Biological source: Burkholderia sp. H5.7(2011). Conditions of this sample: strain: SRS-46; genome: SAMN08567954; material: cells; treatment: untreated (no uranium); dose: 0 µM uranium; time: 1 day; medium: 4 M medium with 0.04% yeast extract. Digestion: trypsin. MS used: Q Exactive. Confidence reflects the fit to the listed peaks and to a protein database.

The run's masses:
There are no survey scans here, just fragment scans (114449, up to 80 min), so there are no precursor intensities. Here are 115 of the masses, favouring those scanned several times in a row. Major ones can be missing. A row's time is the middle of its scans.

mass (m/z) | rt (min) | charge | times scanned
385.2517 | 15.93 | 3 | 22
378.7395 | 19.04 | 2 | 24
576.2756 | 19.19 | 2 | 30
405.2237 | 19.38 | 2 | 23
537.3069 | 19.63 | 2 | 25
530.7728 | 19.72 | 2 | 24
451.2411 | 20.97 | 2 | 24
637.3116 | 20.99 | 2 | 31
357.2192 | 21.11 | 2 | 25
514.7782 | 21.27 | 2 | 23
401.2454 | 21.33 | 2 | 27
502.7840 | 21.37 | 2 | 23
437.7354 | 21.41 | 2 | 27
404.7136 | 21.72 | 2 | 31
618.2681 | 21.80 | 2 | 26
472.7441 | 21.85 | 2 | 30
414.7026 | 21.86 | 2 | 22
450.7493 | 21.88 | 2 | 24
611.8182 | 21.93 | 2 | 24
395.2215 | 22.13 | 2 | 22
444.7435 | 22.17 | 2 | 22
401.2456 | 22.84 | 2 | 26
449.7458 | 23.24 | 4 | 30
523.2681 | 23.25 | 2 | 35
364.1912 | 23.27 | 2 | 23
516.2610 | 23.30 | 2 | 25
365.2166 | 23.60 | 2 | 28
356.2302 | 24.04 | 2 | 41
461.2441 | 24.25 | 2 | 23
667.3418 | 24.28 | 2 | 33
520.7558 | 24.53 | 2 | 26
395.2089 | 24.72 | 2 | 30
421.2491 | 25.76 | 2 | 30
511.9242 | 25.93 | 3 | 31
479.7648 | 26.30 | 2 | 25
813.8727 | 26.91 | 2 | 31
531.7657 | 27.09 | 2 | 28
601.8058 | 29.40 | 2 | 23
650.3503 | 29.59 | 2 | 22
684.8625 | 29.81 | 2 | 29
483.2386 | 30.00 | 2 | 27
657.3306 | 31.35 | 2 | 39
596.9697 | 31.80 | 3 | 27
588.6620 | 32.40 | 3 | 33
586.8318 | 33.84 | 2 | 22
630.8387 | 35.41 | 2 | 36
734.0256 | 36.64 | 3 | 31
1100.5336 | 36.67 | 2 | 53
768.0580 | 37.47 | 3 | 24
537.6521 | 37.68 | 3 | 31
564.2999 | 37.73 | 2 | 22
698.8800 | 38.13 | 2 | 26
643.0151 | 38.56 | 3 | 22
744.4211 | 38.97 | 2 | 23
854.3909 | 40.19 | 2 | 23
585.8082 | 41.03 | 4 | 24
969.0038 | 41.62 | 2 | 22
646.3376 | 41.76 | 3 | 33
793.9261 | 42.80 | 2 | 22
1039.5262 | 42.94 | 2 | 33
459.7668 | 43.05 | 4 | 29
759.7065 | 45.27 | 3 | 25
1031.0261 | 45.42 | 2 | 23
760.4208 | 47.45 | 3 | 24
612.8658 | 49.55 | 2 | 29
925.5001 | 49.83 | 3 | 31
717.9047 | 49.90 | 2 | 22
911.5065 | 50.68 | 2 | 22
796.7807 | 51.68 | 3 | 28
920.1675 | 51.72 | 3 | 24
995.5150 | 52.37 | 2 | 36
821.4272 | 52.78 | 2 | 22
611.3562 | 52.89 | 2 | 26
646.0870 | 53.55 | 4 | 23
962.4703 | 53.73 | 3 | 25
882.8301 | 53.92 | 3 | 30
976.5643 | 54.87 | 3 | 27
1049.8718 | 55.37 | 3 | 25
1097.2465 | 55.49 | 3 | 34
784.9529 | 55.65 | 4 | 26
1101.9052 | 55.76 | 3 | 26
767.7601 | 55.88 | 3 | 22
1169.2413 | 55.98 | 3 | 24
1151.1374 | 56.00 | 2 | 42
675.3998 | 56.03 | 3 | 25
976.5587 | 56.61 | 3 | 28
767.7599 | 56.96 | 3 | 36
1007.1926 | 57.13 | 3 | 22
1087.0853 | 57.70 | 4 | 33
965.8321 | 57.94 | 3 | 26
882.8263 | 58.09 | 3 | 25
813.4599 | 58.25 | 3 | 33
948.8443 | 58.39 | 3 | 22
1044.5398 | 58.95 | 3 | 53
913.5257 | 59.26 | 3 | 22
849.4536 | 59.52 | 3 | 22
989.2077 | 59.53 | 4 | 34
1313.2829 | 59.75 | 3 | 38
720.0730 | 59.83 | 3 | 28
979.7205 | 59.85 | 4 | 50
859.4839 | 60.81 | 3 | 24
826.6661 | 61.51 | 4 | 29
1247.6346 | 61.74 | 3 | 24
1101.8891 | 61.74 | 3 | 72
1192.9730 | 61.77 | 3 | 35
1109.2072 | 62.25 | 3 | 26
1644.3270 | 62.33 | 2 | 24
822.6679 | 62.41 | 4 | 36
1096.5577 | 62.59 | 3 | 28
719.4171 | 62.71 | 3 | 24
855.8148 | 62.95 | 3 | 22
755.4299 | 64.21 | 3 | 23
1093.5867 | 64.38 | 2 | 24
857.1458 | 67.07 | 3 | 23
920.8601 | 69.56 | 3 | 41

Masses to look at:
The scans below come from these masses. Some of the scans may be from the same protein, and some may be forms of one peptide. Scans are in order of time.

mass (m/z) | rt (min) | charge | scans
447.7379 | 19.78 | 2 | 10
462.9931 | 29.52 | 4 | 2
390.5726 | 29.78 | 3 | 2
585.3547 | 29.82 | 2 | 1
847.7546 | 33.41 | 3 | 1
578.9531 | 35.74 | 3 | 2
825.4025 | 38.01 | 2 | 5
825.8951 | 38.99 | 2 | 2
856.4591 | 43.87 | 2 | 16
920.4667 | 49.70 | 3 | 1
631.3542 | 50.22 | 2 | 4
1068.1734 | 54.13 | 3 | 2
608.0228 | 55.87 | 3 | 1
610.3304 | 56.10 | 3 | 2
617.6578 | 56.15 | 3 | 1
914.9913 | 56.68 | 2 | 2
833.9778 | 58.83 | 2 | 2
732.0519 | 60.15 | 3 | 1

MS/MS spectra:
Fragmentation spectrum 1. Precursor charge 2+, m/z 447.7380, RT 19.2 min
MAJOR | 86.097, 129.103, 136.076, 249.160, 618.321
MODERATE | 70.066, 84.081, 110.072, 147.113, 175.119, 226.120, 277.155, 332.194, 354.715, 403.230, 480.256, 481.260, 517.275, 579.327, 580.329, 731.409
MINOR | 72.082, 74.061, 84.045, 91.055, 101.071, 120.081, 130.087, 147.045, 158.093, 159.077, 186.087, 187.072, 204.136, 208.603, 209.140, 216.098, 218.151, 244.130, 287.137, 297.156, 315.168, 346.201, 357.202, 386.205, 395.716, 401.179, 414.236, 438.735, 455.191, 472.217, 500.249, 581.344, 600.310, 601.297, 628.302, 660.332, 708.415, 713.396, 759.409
Possible identities: {"YLTNANAK": 0.99}
Protein: Porin (BGV66_11300, A0ABD6Q5T9, Burkholderia ubonensis)
Matched peaks: T immonium 74.061, K-NH3 immonium 84.081, L/I immonium 86.097, y1-H2O 129.103, y1-NH3 130.087, Y immonium 136.076, y1 147.113, internal NA-CO 158.093, internal NA 186.087, internal TN 216.098, y2 218.151, a2 249.160, b2 277.155, internal TNA 287.137, y3-NH3 315.168, y3 332.194, y7-H2O 2+ 357.202, y4-NH3 386.205, internal TNAN 401.179, y4 403.230, prec-H2O 2+ 438.735, y5-NH3 500.249, y5 517.275, y6-H2O 600.310, y6-NH3 601.297, y6 618.321, y7-H2O 713.396, y7 731.409

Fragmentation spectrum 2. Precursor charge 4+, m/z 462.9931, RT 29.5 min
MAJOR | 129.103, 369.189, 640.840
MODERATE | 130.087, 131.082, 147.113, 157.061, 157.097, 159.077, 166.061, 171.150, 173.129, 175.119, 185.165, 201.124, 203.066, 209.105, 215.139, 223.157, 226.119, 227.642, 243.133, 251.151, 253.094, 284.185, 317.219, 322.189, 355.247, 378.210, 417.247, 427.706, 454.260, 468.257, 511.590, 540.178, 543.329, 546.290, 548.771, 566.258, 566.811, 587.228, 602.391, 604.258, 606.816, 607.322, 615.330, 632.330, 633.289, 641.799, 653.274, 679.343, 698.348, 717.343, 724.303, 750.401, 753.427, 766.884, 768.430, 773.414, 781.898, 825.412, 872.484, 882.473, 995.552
Possible identities: {"KASDSDIHLEADIHAVK": 0.99}
Protein: 34 kDa membrane antigen (DPR02_35955, A0AAQ0JG61, Burkholderia cepacia)
Matched peaks: y1-H2O 129.103, y1-NH3 130.087, y1 147.113, y4 2+ 227.642, y5 2+ 284.185, y3 317.219, internal IHA 322.189, y10 3+ 378.210, b8 2+ 427.706, b14 3+ 511.590, b10 2+ 548.771, y10 2+ 566.811, b6-NH3 587.228, b6 604.258, b12-NH3 2+ 633.289, b12 2+ 641.799, b13 2+ 698.348, b7 717.343, y7 753.427, y14 2+ 781.898, y15 2+ 825.412, y8 882.473, y9 995.552
Probable second peptide in the scan: GVNDKVNIEIER [z=3] - b2 157.097, y1 175.119, y3 417.247, y4 546.290, y6 773.414, y7 872.484

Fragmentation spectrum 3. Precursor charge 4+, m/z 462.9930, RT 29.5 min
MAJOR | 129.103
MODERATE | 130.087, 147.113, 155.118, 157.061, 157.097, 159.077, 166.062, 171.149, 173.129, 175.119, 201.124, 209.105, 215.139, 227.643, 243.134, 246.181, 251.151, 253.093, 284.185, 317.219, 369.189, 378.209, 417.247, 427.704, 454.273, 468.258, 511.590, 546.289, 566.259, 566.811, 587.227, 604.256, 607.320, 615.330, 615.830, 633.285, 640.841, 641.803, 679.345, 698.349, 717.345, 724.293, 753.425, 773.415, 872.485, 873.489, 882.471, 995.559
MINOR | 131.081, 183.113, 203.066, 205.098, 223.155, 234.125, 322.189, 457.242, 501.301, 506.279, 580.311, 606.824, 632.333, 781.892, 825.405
Same precursor as scan 2 and at about the same time. The peaks in common include scan 2's y5 2+, y7, y8, y9, y10 2+, y10 3+, y14 2+ and y15 2+.
Possible identities: {"KASDSDIHLEADIHAVK": 0.99}
Protein: 34 kDa membrane antigen (DPR02_35955, A0AAQ0JG61, Burkholderia cepacia)
Matched peaks: y1-H2O 129.103, y1-NH3 130.087, y1 147.113, b2-NH3 183.113, y4 2+ 227.643, y2 246.181, y5 2+ 284.185, y3 317.219, internal IHA 322.189, y10 3+ 378.209, b8 2+ 427.704, y4 454.273, b14 3+ 511.590, y10 2+ 566.811, b6-NH3 587.227, b6 604.256, b12-NH3 2+ 633.285, b12 2+ 641.803, b13 2+ 698.349, b7 717.345, y7 753.425, y14 2+ 781.892, y15 2+ 825.405, y8 882.471, y9 995.559
Probable second peptide in the scan: GVNDKVNIEIER [z=3] - b2 157.097, y1 175.119, y3 417.247, y4 546.289, y6 773.415, y7 872.485

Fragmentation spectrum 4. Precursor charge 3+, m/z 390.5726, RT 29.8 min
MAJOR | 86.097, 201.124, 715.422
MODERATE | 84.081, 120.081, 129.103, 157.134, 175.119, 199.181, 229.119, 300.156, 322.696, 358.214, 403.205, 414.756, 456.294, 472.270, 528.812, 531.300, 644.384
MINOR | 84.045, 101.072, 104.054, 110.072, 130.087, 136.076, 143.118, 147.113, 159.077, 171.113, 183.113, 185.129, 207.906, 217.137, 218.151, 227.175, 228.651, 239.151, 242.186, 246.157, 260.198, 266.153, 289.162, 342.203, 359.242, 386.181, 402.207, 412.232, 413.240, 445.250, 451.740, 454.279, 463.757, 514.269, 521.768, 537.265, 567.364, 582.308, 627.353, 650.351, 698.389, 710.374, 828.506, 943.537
Possible identities: {"LLDALEARLR": 0.99}
Protein: ABC transporter permease (DPR02_37750, A0AAQ0F4L6, Burkholderia cepacia)
Matched peaks: E-H2O immonium 84.045, L/I immonium 86.097, internal AL-CO 157.134, y1 175.119, internal AL 185.129, a2 199.181, internal LD-CO 201.124, b2 227.175, internal LD 229.119, internal LDA 300.156, y5 2+ 322.696, b3 342.203, b4 413.240, y7 2+ 414.756, y8-NH3 2+ 463.757, y8 2+ 472.270, y9 2+ 528.812, y5-NH3 627.353, y5 644.384, y7 828.506, y8 943.537

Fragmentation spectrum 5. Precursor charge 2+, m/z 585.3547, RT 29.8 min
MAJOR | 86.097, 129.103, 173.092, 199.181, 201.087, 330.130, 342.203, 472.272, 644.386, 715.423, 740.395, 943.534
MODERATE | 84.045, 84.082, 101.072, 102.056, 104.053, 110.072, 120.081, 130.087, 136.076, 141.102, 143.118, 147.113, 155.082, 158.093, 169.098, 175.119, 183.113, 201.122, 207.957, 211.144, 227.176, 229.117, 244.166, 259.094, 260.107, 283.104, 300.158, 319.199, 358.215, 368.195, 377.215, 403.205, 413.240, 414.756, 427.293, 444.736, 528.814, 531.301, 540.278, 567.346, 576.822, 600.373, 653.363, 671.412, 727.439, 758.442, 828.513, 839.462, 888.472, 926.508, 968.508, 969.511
The same neutral mass as scan 4, at another charge and at about the same time. The peaks in common include scan 4's b4, y1, y5, y7, y7 2+, y8, y8 2+ and y9 2+.
Possible identities: {"LLDALEARLR": 0.98}
Protein: ABC transporter permease (DPR02_37750, A0AAQ0F4L6, Burkholderia cepacia)
Matched peaks: E-H2O immonium 84.045, L/I immonium 86.097, E immonium 102.056, y1-NH3 158.093, y1 175.119, a2 199.181, b2 227.176, internal LDA 300.158, b3 342.203, b4 413.240, y7 2+ 414.756, y8 2+ 472.272, y9 2+ 528.814, y5 644.386, y7 828.513, y8-NH3 926.508, y8 943.534
Probable second peptide in the scan: QGGGLSAPALTAK [z=2] - y1 147.113, y3 319.199, y6 600.373, y7 671.412, y8 758.442

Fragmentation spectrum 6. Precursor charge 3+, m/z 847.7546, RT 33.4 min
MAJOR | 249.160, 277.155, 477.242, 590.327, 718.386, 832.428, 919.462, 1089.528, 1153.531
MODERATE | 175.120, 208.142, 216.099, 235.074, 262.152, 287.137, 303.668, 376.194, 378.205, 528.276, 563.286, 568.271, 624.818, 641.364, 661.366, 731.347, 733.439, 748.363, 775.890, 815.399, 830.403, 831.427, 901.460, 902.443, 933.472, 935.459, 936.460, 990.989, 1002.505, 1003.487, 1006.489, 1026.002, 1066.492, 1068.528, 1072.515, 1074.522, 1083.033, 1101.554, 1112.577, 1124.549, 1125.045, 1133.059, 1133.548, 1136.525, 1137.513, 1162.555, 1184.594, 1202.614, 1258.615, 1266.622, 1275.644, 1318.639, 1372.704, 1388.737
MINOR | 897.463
Possible identities: {"YLTNANAKNDGLLSM(ox)SNGAITNSR": 0.99}
Protein: a variant or close relative of Porin (BGV66_11300, A0ABD6Q5T9, Burkholderia ubonensis)
Matched peaks: y1 175.120, internal TN 216.099, internal SM(ox) 235.074, a2 249.160, y2 262.152, b2 277.155, internal TNA 287.137, y3 376.194, b3 378.205, y4 477.242, b5 563.286, y11-H2O 2+ 568.271, y5 590.327, y6 661.366, y7 718.386, b7-NH3 731.347, b7 748.363, y8-NH3 815.399, y8 832.428, y9-H2O 901.460, y9-NH3 902.443, y9 919.462, y10-CH4SO 1002.505, y10 1066.492, b21-H2O 2+ 1074.522, y11-CH4SO 1089.528, y22-NH3 2+ 1124.549, y22-NH3 2+ isotope 1125.045, y22 2+ 1133.059, y11 1153.531, b11 1162.555, y12-CH4SO 1202.614, b12-NH3 1258.615, y12 1266.622, b12 1275.644, b13 1388.737

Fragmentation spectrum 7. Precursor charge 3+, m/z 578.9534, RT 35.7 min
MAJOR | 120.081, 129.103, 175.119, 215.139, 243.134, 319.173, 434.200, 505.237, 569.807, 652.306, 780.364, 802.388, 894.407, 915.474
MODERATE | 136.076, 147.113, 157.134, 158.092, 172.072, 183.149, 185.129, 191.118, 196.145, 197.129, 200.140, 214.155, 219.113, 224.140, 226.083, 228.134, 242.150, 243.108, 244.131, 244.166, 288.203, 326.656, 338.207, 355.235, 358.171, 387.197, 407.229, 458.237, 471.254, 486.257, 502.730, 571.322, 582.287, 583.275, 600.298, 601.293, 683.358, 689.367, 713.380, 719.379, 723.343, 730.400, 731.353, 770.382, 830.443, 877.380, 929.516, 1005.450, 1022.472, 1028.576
Possible identities: {"LESGVNLQNGAFADSGR": 0.99}
Protein: Porin (BGV66_11300, A0ABD6Q5T9, Burkholderia ubonensis)
Matched peaks: F immonium 120.081, y1-NH3 158.092, internal NG 172.072, y1 175.119, internal AF-CO 191.118, internal NL-CO 200.140, a2 215.139, internal AF 219.113, internal NL 228.134, internal QN 243.108, b2 243.134, internal SGV 244.131, y3 319.173, y6 2+ 326.656, internal SGVN 358.171, y4 434.200, b5 486.257, y10-H2O 2+ 502.730, y5 505.237, b6-H2O 582.287, b6-NH3 583.275, b6 600.298, y6 652.306, b7 713.380, y7 723.343, y8 780.364, y9-NH3 877.380, y9 894.407, y10 1022.472
Probable second peptide in the scan: QLIAC(cam)LAPDR [z=2] - b2 242.150, b3 355.235, y3 387.197, y4 458.237, y5 571.322, y6 731.353, y7 802.388, y8 915.474

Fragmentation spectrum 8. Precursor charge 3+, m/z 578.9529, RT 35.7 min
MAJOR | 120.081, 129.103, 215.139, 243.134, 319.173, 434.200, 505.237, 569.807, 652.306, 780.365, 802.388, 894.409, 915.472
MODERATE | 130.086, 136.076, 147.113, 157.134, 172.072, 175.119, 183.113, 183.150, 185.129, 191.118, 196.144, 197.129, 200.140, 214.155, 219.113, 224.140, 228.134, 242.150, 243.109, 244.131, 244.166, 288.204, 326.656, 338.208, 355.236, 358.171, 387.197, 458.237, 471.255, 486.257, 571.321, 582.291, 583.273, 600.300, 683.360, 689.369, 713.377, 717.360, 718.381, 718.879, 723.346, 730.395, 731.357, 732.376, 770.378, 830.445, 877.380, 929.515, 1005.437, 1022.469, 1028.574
Same precursor as scan 7 and at about the same time. Recurring here: that scan's y4, y5, y6, y6 2+, y7, y8, y9 and y10.
Possible identities: {"LESGVNLQNGAFADSGR": 0.99}
Protein: Porin (BGV66_11300, A0ABD6Q5T9, Burkholderia ubonensis)
Matched peaks: F immonium 120.081, internal NG 172.072, y1 175.119, internal AF-CO 191.118, internal NL-CO 200.140, a2 215.139, internal AF 219.113, internal NL 228.134, internal QN 243.109, b2 243.134, internal SGV 244.131, y3 319.173, y6 2+ 326.656, internal SGVN 358.171, y4 434.200, b5 486.257, y5 505.237, b6-H2O 582.291, b6-NH3 583.273, b6 600.300, y6 652.306, y7 723.346, y8 780.365, y9-NH3 877.380, y9 894.409, y10-NH3 1005.437, y10 1022.469
Probable second peptide in the scan: QLIAC(cam)LAPDR [z=2] - b2 242.150, b3 355.236, y3 387.197, y4 458.237, y5 571.321, y6 731.357, y7 802.388, y8 915.472

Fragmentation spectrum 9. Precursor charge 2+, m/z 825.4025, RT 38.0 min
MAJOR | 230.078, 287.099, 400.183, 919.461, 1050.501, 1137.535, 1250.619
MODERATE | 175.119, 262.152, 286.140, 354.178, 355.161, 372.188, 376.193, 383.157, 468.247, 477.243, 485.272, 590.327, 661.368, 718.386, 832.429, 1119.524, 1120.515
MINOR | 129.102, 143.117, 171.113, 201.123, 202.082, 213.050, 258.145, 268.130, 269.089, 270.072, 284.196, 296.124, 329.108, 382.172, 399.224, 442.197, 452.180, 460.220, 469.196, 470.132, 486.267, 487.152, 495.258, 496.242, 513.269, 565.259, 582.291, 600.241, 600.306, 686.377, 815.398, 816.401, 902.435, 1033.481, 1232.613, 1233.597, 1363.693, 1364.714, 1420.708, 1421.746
Against scan 6, the neutral mass is about 891.45 Da lighter. The peaks in common include that scan's y2, y3, y4, y5, y6, y7, y8 and y9.
Possible identities: {"NDGLLSMSNGAITNSR": 0.99}
Protein: a variant or close relative of Porin (BGV66_11300, A0ABD6Q5T9, Burkholderia ubonensis)
Matched peaks: internal GL-CO 143.117, internal GL 171.113, y1 175.119, internal LS 201.123, a2 202.082, b2-NH3 213.050, b2 230.078, y2 262.152, b3-H2O 269.089, b3-NH3 270.072, internal GLL 284.196, internal DGL 286.140, b3 287.099, a4 372.188, y3 376.193, b4-H2O 382.172, b4-NH3 383.157, internal DGLL 399.224, b4 400.183, y4-NH3 460.220, y4 477.243, a5 485.272, b5-H2O 495.258, b5-NH3 496.242, b5 513.269, b6-H2O 582.291, y5 590.327, b6 600.306, y6 661.368, y7 718.386, y8-NH3 815.398, prec-H2O 2+ 816.401, y8 832.429, y9-NH3 902.435, y9 919.461, y10-NH3 1033.481, y10 1050.501, y11-H2O 1119.524, y11-NH3 1120.515, y11 1137.535, y12-H2O 1232.613, y12-NH3 1233.597, y12 1250.619, y13 1363.693

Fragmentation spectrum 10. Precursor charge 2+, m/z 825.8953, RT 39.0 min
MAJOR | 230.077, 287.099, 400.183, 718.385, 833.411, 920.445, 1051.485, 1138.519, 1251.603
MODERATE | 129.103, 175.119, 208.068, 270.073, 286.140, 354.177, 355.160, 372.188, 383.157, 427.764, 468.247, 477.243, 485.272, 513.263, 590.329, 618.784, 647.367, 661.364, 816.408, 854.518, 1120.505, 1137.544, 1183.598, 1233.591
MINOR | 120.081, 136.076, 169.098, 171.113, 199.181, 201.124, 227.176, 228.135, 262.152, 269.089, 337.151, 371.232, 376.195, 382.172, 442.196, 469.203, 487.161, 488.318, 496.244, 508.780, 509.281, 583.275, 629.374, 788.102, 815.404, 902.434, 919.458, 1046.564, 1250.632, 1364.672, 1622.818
Compared with scan 9, the neutral mass is about 0.99 Da heavier. Shared peaks include scan 9's b5, y1, y2, y3, y4, y5, y6 and y7. Shifted by that mass: scan 9's y8 to 833.411, y9 to 920.445, y10 to 1051.485, y11 to 1138.519, y12 to 1251.603.
Possible identities: {"NDGLLSMSN(deam)GAITNSR": 0.99}
Protein: a variant or close relative of Porin (BGV66_11300, A0ABD6Q5T9, Burkholderia ubonensis)
Matched peaks: internal GL 171.113, y1 175.119, internal LL-CO 199.181, internal LS 201.124, internal LL 227.176, b2 230.077, y2 262.152, b3-H2O 269.089, b3-NH3 270.073, internal DGL 286.140, b3 287.099, internal GLLS 371.232, a4 372.188, y3 376.195, b4-H2O 382.172, b4-NH3 383.157, b4 400.183, y4 477.243, a5 485.272, b5-NH3 496.244, b5 513.263, b6-NH3 583.275, y5 590.329, y6 661.364, y7 718.385, y8-H2O 815.404, y8 833.411, y9-H2O 902.434, y9 920.445, y10 1051.485, y11-H2O 1120.505, y11 1138.519, y12-H2O 1233.591, y12 1251.603

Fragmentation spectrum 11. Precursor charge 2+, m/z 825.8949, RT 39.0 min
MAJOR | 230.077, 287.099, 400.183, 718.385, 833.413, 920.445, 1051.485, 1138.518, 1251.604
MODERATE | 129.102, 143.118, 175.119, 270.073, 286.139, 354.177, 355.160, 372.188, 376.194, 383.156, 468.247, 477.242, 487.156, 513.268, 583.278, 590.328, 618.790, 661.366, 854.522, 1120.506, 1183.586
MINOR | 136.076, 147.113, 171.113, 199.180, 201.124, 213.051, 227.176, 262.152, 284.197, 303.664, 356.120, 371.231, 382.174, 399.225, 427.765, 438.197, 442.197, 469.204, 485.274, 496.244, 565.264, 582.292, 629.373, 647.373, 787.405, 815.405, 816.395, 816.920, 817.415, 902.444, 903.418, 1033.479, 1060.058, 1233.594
Same precursor as scan 10 and at about the same time. Shared peaks include that scan's y5, y6, y7, y8, y9, y10, y11 and y12.
Possible identities: {"NDGLLSMSN(deam)GAITNSR": 0.99}
Protein: a variant or close relative of Porin (BGV66_11300, A0ABD6Q5T9, Burkholderia ubonensis)
Matched peaks: internal GL-CO 143.118, internal GL 171.113, y1 175.119, internal LL-CO 199.180, internal LS 201.124, b2-NH3 213.051, internal LL 227.176, b2 230.077, y2 262.152, b3-NH3 270.073, internal GLL 284.197, internal DGL 286.139, b3 287.099, internal GLLS 371.231, a4 372.188, y3 376.194, b4-H2O 382.174, b4-NH3 383.156, internal DGLL 399.225, b4 400.183, y4 477.242, a5 485.274, b5-NH3 496.244, b5 513.268, b6-H2O 582.292, b6-NH3 583.278, y5 590.328, y6 661.366, y7 718.385, y8-H2O 815.405, y8 833.413, y9-NH3 903.418, y9 920.445, y10-H2O 1033.479, y10 1051.485, y11-H2O 1120.506, y11 1138.518, y12-H2O 1233.594, y12 1251.604

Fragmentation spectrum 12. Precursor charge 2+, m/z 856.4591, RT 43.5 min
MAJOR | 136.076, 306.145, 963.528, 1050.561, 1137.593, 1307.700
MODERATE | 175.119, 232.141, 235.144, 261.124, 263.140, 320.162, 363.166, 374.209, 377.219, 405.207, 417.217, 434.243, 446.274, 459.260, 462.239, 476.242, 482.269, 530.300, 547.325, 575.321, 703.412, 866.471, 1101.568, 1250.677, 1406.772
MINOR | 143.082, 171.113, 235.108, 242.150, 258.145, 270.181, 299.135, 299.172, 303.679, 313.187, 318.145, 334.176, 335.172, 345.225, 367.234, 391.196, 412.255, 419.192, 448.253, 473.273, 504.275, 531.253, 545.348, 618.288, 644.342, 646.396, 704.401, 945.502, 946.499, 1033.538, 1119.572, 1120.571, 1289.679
Possible identities: {"AAYVGLSSPYGTVTLGR": 0.99}
Protein: Porin (BGV66_11300, A0ABD6Q5T9, Burkholderia ubonensis)
Matched peaks: Y immonium 136.076, b2 143.082, internal GL 171.113, y1 175.119, y2 232.141, internal AY 235.108, internal YV-CO 235.144, internal GLS 258.145, internal PY 261.124, internal YV 263.140, internal VGL 270.181, b3 306.145, internal PYG 318.145, internal YVG 320.162, internal AYV 334.176, y3 345.225, internal AYVG 391.196, internal PYGT 419.192, a5 434.243, y4 446.274, b5 462.239, y9 2+ 482.269, y5 545.348, a6 547.325, b6 575.321, b7-H2O 644.342, y6 646.396, y7 703.412, y8 866.471, y9-NH3 946.499, y9 963.528, y10-NH3 1033.538, y10 1050.561, y11-H2O 1119.572, y11-NH3 1120.571, y11 1137.593, y12 1250.677, y13-H2O 1289.679, y13 1307.700, y14 1406.772

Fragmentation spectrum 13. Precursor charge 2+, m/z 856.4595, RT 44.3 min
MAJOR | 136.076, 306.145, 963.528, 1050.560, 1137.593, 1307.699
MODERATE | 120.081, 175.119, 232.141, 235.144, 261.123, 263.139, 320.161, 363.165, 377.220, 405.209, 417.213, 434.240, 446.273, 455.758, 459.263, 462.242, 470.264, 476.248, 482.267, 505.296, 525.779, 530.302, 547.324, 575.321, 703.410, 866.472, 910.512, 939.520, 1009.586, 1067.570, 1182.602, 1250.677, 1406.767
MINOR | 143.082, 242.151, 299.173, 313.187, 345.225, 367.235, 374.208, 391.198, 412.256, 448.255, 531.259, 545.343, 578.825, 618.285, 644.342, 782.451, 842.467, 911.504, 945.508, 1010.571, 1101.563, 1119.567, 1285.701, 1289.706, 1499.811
Same precursor as scan 12. Shared peaks include that scan's y8, y9, y9 2+, y10, y11, y12, y13 and y14.
Possible identities: {"AAYVGLSSPYGTVTLGR": 0.99}
Protein: Porin (BGV66_11300, A0ABD6Q5T9, Burkholderia ubonensis)
Matched peaks: Y immonium 136.076, b2 143.082, y1 175.119, y2 232.141, internal YV-CO 235.144, internal PY 261.123, internal YV 263.139, b3 306.145, internal YVG 320.161, y3 345.225, internal AYVG 391.198, y4 446.273, y9 2+ 482.267, y10 2+ 525.779, y5 545.343, a6 547.324, b6 575.321, b7-H2O 644.342, y7 703.410, y8 866.472, y9-H2O 945.508, y9 963.528, y10 1050.560, y11 1137.593, y12 1250.677, y13 1307.699, y14 1406.767

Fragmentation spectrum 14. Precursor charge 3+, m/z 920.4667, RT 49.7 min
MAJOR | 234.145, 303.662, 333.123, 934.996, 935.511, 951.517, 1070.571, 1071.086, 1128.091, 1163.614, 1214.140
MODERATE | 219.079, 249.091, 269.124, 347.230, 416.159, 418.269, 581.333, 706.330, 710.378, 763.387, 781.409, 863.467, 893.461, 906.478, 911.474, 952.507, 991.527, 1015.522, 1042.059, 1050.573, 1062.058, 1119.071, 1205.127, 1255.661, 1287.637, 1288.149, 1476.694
Possible identities: {"NAM(ox)TAN(deam)GTLASGNRYAVVGIAEYALSK": 0.99}
Protein: a variant or close relative of Porin (BGV66_11300, A0ABD6Q5T9, Burkholderia ubonensis)
Matched peaks: internal AM(ox) 219.079, y2 234.145, internal M(ox)T 249.091, b3-CH4SO 269.124, b3 333.123, y3 347.230, b4-H2O 416.159, y4 418.269, y5 581.333, y6 710.378, y7-H2O 763.387, y7 781.409, y18 2+ 934.996, y9 951.517, y19 2+ 991.527, y20 2+ 1042.059, y10 1050.573, y21-NH3 2+ 1062.058, y21 2+ 1070.571, y22-H2O 2+ 1119.071, y22 2+ 1128.091, y23 2+ 1163.614, y24-H2O 2+ 1205.127, y24 2+ 1214.140, y25 2+ 1287.637, y25 2+ isotope 1288.149

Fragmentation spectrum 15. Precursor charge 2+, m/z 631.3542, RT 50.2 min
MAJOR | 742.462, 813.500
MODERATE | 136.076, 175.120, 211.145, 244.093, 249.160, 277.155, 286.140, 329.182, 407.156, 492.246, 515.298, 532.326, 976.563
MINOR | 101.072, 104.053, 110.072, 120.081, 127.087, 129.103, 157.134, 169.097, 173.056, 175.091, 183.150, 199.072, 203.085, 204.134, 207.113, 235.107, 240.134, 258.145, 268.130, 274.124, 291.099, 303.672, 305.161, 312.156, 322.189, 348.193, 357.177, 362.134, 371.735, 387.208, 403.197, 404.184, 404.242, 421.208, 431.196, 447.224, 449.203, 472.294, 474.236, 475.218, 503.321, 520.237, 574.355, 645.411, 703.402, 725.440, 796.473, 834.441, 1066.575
Possible identities: {"GDLYAPLPLFR": 0.99}
Protein: a variant or close relative of Ribosomal protein uL3 glutamine methyltransferase (prmB, A0AA40UYY4, Burkholderia ubonensis)
Matched peaks: F immonium 120.081, Y immonium 136.076, internal AP 169.097, b2 173.056, y1 175.120, internal PL-CO 183.150, internal YA-CO 207.113, internal PL 211.145, internal YA 235.107, internal LY-CO 249.160, a3 258.145, b3-H2O 268.130, internal LY 277.155, b3 286.140, y2-NH3 305.161, y2 322.189, internal LYA 348.193, y6 2+ 371.735, a4 421.208, b4-H2O 431.196, b4 449.203, a5 492.246, y4-NH3 515.298, b5 520.237, y4 532.326, y5 645.411, y6-NH3 725.440, y6 742.462, y7-NH3 796.473, y7 813.500, y8 976.563
Probable second peptide in the scan: AMALLGVADSQMEAVSLGK [z=3] - b2 203.085, y2 204.134, b3 274.124, b4 387.208, y5 503.321, y6 574.355, y7 703.402, y8 834.441

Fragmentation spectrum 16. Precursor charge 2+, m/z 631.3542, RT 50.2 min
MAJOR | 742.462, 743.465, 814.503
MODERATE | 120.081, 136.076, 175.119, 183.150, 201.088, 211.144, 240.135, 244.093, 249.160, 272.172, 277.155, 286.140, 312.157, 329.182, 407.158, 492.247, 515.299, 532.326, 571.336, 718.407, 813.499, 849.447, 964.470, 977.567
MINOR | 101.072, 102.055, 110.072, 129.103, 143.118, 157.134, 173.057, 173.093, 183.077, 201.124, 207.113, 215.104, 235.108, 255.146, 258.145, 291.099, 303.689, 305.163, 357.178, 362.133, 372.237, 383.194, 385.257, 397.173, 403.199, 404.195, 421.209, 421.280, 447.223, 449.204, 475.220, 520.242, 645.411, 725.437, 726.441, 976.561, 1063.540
The same precursor as scan 15 and at about the same time. Recurring here: that scan's b4, b5, y1, y4, y5, y6, y7 and y8.
Possible identities: {"GDLYAPLPLFR": 0.99}
Protein: a variant or close relative of Ribosomal protein uL3 glutamine methyltransferase (prmB, A0AA40UYY4, Burkholderia ubonensis)
Matched peaks: F immonium 120.081, Y immonium 136.076, b2 173.057, y1 175.119, a3 258.145, b3 286.140, y2-NH3 305.163, a4 421.209, internal PLPL 421.280, b4 449.204, a5 492.247, y4-NH3 515.299, b5 520.242, y4 532.326, y5 645.411, y6-NH3 725.437, y6 742.462, y7 813.499, y8 976.561

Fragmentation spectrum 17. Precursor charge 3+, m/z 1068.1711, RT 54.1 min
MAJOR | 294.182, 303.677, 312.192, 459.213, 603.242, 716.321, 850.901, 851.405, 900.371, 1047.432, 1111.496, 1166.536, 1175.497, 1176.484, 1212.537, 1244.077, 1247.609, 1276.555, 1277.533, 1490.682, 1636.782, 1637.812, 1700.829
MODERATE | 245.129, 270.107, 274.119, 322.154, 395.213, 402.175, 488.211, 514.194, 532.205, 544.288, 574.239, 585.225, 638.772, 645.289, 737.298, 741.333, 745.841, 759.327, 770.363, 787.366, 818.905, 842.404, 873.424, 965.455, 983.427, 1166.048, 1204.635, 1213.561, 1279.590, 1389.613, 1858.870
Possible identities: {"IDDGPFAGVSWQASAPLTLTGAFYYDHM(ox)R": 0.99}
Protein: a variant or close relative of Porin (BGV66_11300, A0ABD6Q5T9, Burkholderia ubonensis)
Matched peaks: internal PF 245.129, internal DGP 270.107, internal SW 274.119, internal PLT-H2O 294.182, internal PLT 312.192, y2 322.154, y3-CH4SO 395.213, internal SWQ 402.175, y3 459.213, y4 574.239, y10 2+ 638.772, b6 645.289, b7 716.321, y5 737.298, y12 2+ 745.841, y14-CH4SO 2+ 818.905, y14-NH3 2+ 842.404, y14 2+ 850.901, y14 2+ isotope 851.405, y6 900.371, y17 2+ 965.455, y7 1047.432, y9-CH4SO 1111.496, y20 2+ 1166.048, y9 1175.497, y10-CH4SO 1212.537, y22 2+ 1244.077, y23-CH4SO 2+ 1247.609, y10 1276.555, y23 2+ 1279.590, y11 1389.613, y12 1490.682, y14 1700.829, y16 1858.870

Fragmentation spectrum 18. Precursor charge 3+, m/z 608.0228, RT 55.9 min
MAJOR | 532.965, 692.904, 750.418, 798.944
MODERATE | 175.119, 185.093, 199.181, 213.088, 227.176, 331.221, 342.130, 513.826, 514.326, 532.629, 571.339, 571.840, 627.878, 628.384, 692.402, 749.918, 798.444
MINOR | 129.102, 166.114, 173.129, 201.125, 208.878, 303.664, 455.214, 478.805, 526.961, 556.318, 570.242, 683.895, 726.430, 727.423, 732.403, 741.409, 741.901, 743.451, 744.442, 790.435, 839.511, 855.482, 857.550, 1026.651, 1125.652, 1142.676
Possible identities: {"LLPDEIDAVLAVIERR": 0.99}
Protein: Ribosomal protein uL3 glutamine methyltransferase (prmB, A0AA40UYY4, Burkholderia ubonensis)
Matched peaks: y2 2+ 166.114, y1 175.119, a2 199.181, b2 227.176, y2 331.221, internal PDE 342.130, internal LPDE 455.214, y9 2+ 513.826, y14 3+ 532.629, y4-NH3 556.318, internal PDEID 570.242, y10 2+ 571.339, y11 2+ 627.878, y12-NH3 2+ 683.895, y12 2+ 692.402, y6-NH3 726.430, y13-NH3 2+ 741.409, y6 743.451, y13 2+ 749.918, y14 2+ 798.444, y7-NH3 839.511, y9 1026.651

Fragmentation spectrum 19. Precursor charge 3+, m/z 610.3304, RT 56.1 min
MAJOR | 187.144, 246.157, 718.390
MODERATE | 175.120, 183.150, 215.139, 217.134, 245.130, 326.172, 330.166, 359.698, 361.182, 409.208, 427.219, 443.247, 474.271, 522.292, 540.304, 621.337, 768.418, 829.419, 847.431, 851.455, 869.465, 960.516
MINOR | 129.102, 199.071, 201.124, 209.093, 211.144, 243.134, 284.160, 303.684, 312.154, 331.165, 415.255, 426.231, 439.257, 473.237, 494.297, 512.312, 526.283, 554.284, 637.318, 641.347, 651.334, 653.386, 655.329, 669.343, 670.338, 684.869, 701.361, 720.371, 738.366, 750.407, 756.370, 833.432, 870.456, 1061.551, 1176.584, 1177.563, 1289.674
Possible identities: {"TLDLPLDTLEPFLDAR": 0.99}
Protein: Ribosomal protein uL3 glutamine methyltransferase (prmB, A0AA40UYY4, Burkholderia ubonensis)
Matched peaks: y1 175.120, internal LP-CO 183.150, a2 187.144, internal LP 211.144, b2 215.139, internal PF-CO 217.134, internal LE 243.134, internal PF 245.130, y2 246.157, b3-H2O 312.154, internal DLP 326.172, b3 330.166, y6 2+ 359.698, y3 361.182, a4 415.255, internal PLDT 427.219, internal LDLP 439.257, b4 443.247, internal PFLD 473.237, y4 474.271, a5 512.312, b5-H2O 522.292, b5 540.304, y5 621.337, b6 653.386, internal PLDTLE 669.343, y12-H2O 2+ 684.869, y6-NH3 701.361, y6 718.390, y13 2+ 750.407, b7 768.418, y7-H2O 829.419, y7 847.431, b8-H2O 851.455, b8 869.465, y8 960.516, y9 1061.551, y10 1176.584, y11 1289.674

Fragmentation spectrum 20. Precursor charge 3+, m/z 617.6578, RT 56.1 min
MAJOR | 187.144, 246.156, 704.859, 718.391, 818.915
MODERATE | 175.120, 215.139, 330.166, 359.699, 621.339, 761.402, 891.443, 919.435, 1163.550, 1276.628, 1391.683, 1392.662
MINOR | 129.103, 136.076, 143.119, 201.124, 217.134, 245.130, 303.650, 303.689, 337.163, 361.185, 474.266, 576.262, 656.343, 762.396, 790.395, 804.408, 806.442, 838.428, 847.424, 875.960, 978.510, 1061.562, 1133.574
Against scan 19, this peptide measures about 21.98 Da heavier. Shared peaks include that scan's y2, y3, y4, y5, y6, y6 2+, y7 and y9. Moved by the same mass, divided by the ion's charge: scan 19's b7 to 790.395, b8 to 891.443, y13 2+ to 761.402.
Possible identities: {"TLDLPLDTLEPFLDAR and a sodium ion in place of a proton (+21.982 Da), position not fixed by the fragments": 0.90}
Protein: Ribosomal protein uL3 glutamine methyltransferase (prmB, A0AA40UYY4, Burkholderia ubonensis)
Matched peaks: y1 175.120, a2 187.144, b2 215.139, internal PF-CO 217.134, internal PF 245.130, y2 246.156, b3 330.166, y6 2+ 359.699, y3 361.185, y4 474.266, y5 621.339, y12 2+ 704.859, y6 718.391, y13 2+ 761.402, b7 790.395, y14 2+ 818.915, y7 847.424, b8 891.443, y9 1061.562, b10 1133.574, y12-NH3 1391.683

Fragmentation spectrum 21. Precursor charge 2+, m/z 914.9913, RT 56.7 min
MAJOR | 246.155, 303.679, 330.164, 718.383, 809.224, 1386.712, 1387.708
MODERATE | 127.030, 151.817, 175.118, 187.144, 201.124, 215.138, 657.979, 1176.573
Same neutral mass as scan 19, in a different charge state. Recurring here: scan 19's b2, b3, y1, y2, y6 and y10.
Possible identities: {"TLDLPLDTLEPFLDAR": 0.90}
Protein: Ribosomal protein uL3 glutamine methyltransferase (prmB, A0AA40UYY4, Burkholderia ubonensis)
Matched peaks: y1 175.118, a2 187.144, b2 215.138, y2 246.155, b3 330.164, y6 718.383, y10 1176.573, y12 1386.712, y12 isotope 1387.708

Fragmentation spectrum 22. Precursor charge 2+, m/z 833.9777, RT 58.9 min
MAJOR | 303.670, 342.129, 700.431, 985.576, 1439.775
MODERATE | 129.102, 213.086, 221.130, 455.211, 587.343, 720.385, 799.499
Possible identities: {"LLPDEIDAVLAVIER isolated at M+1": 0.90}
Protein: Ribosomal protein uL3 glutamine methyltransferase (prmB, A0AA40UYY4, Burkholderia ubonensis)
Matched peaks: internal PD 213.086, internal PDE 342.129, internal LPDE 455.211, y5 587.343, y6 700.431, y13 2+ 720.385, y7 799.499, y9 985.576, y13 1439.775

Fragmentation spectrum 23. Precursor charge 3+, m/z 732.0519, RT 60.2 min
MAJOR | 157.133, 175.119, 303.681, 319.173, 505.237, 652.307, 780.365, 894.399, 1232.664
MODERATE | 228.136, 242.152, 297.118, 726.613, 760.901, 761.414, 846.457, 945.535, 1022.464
Relative to scan 7, the neutral mass is about 459.30 Da heavier. The peaks in common include that scan's y1, y3, y5, y6, y8, y9 and y10. Moved by the same mass: that scan's b5 to 945.535 (b9 here).
Possible identities: {"ALFKLESGVNLQNGAFADSGR": 0.90}
Protein: Porin (BGV66_11300, A0ABD6Q5T9, Burkholderia ubonensis)
Matched peaks: a2 157.133, y1 175.119, internal NL 228.136, internal LQ 242.152, y3 319.173, y5 505.237, y6 652.307, y8 780.365, y9 894.399, b9 945.535, y10 1022.464

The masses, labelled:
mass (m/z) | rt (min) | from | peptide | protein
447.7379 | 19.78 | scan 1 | YLTNANAK | Porin (A0ABD6Q5T9)
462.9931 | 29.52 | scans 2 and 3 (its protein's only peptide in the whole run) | KASDSDIHLEADIHAVK | 34 kDa membrane antigen (A0AAQ0JG61) (rests on one peptide)
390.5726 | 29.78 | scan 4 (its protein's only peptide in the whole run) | LLDALEARLR | ABC transporter permease (A0AAQ0F4L6) (rests on one peptide)
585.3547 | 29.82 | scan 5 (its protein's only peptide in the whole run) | LLDALEARLR | ABC transporter permease (A0AAQ0F4L6) (rests on one peptide)
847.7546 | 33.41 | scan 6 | YLTNANAKNDGLLSM(ox)SNGAITNSR | a variant or close relative of Porin (A0ABD6Q5T9)
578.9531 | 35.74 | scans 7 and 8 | LESGVNLQNGAFADSGR | Porin (A0ABD6Q5T9)
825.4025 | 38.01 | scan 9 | NDGLLSMSNGAITNSR | a variant or close relative of Porin (A0ABD6Q5T9)
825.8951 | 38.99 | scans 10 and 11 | NDGLLSMSN(deam)GAITNSR | a variant or close relative of Porin (A0ABD6Q5T9)
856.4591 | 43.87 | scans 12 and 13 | AAYVGLSSPYGTVTLGR | Porin (A0ABD6Q5T9)
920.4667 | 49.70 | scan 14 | NAM(ox)TAN(deam)GTLASGNRYAVVGIAEYALSK | a variant or close relative of Porin (A0ABD6Q5T9)
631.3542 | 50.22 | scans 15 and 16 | GDLYAPLPLFR | a variant or close relative of prmB
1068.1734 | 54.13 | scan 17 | IDDGPFAGVSWQASAPLTLTGAFYYDHM(ox)R | a variant or close relative of Porin (A0ABD6Q5T9)
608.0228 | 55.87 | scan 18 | LLPDEIDAVLAVIERR | prmB
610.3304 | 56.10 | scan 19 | TLDLPLDTLEPFLDAR | prmB
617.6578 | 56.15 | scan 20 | TLDLPLDTLEPFLDAR plus a sodium ion in place of a proton (+21.982 Da), site not determined | prmB
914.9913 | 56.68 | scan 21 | TLDLPLDTLEPFLDAR | prmB
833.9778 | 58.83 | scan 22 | LLPDEIDAVLAVIER isolated at M+1 | prmB
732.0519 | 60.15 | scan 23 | ALFKLESGVNLQNGAFADSGR | Porin (A0ABD6Q5T9)

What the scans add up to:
- Scans 1, 6, 7, 8, 9, 10, 11, 12, 13, 14, 17 and 23: 8 peptides of Porin (BGV66_11300, A0ABD6Q5T9, Burkholderia ubonensis) or of its close relatives.
- Scans 15, 16, 18, 19, 20, 21 and 22: 4 peptides of Ribosomal protein uL3 glutamine methyltransferase (prmB, A0AA40UYY4, Burkholderia ubonensis) or of its close relatives.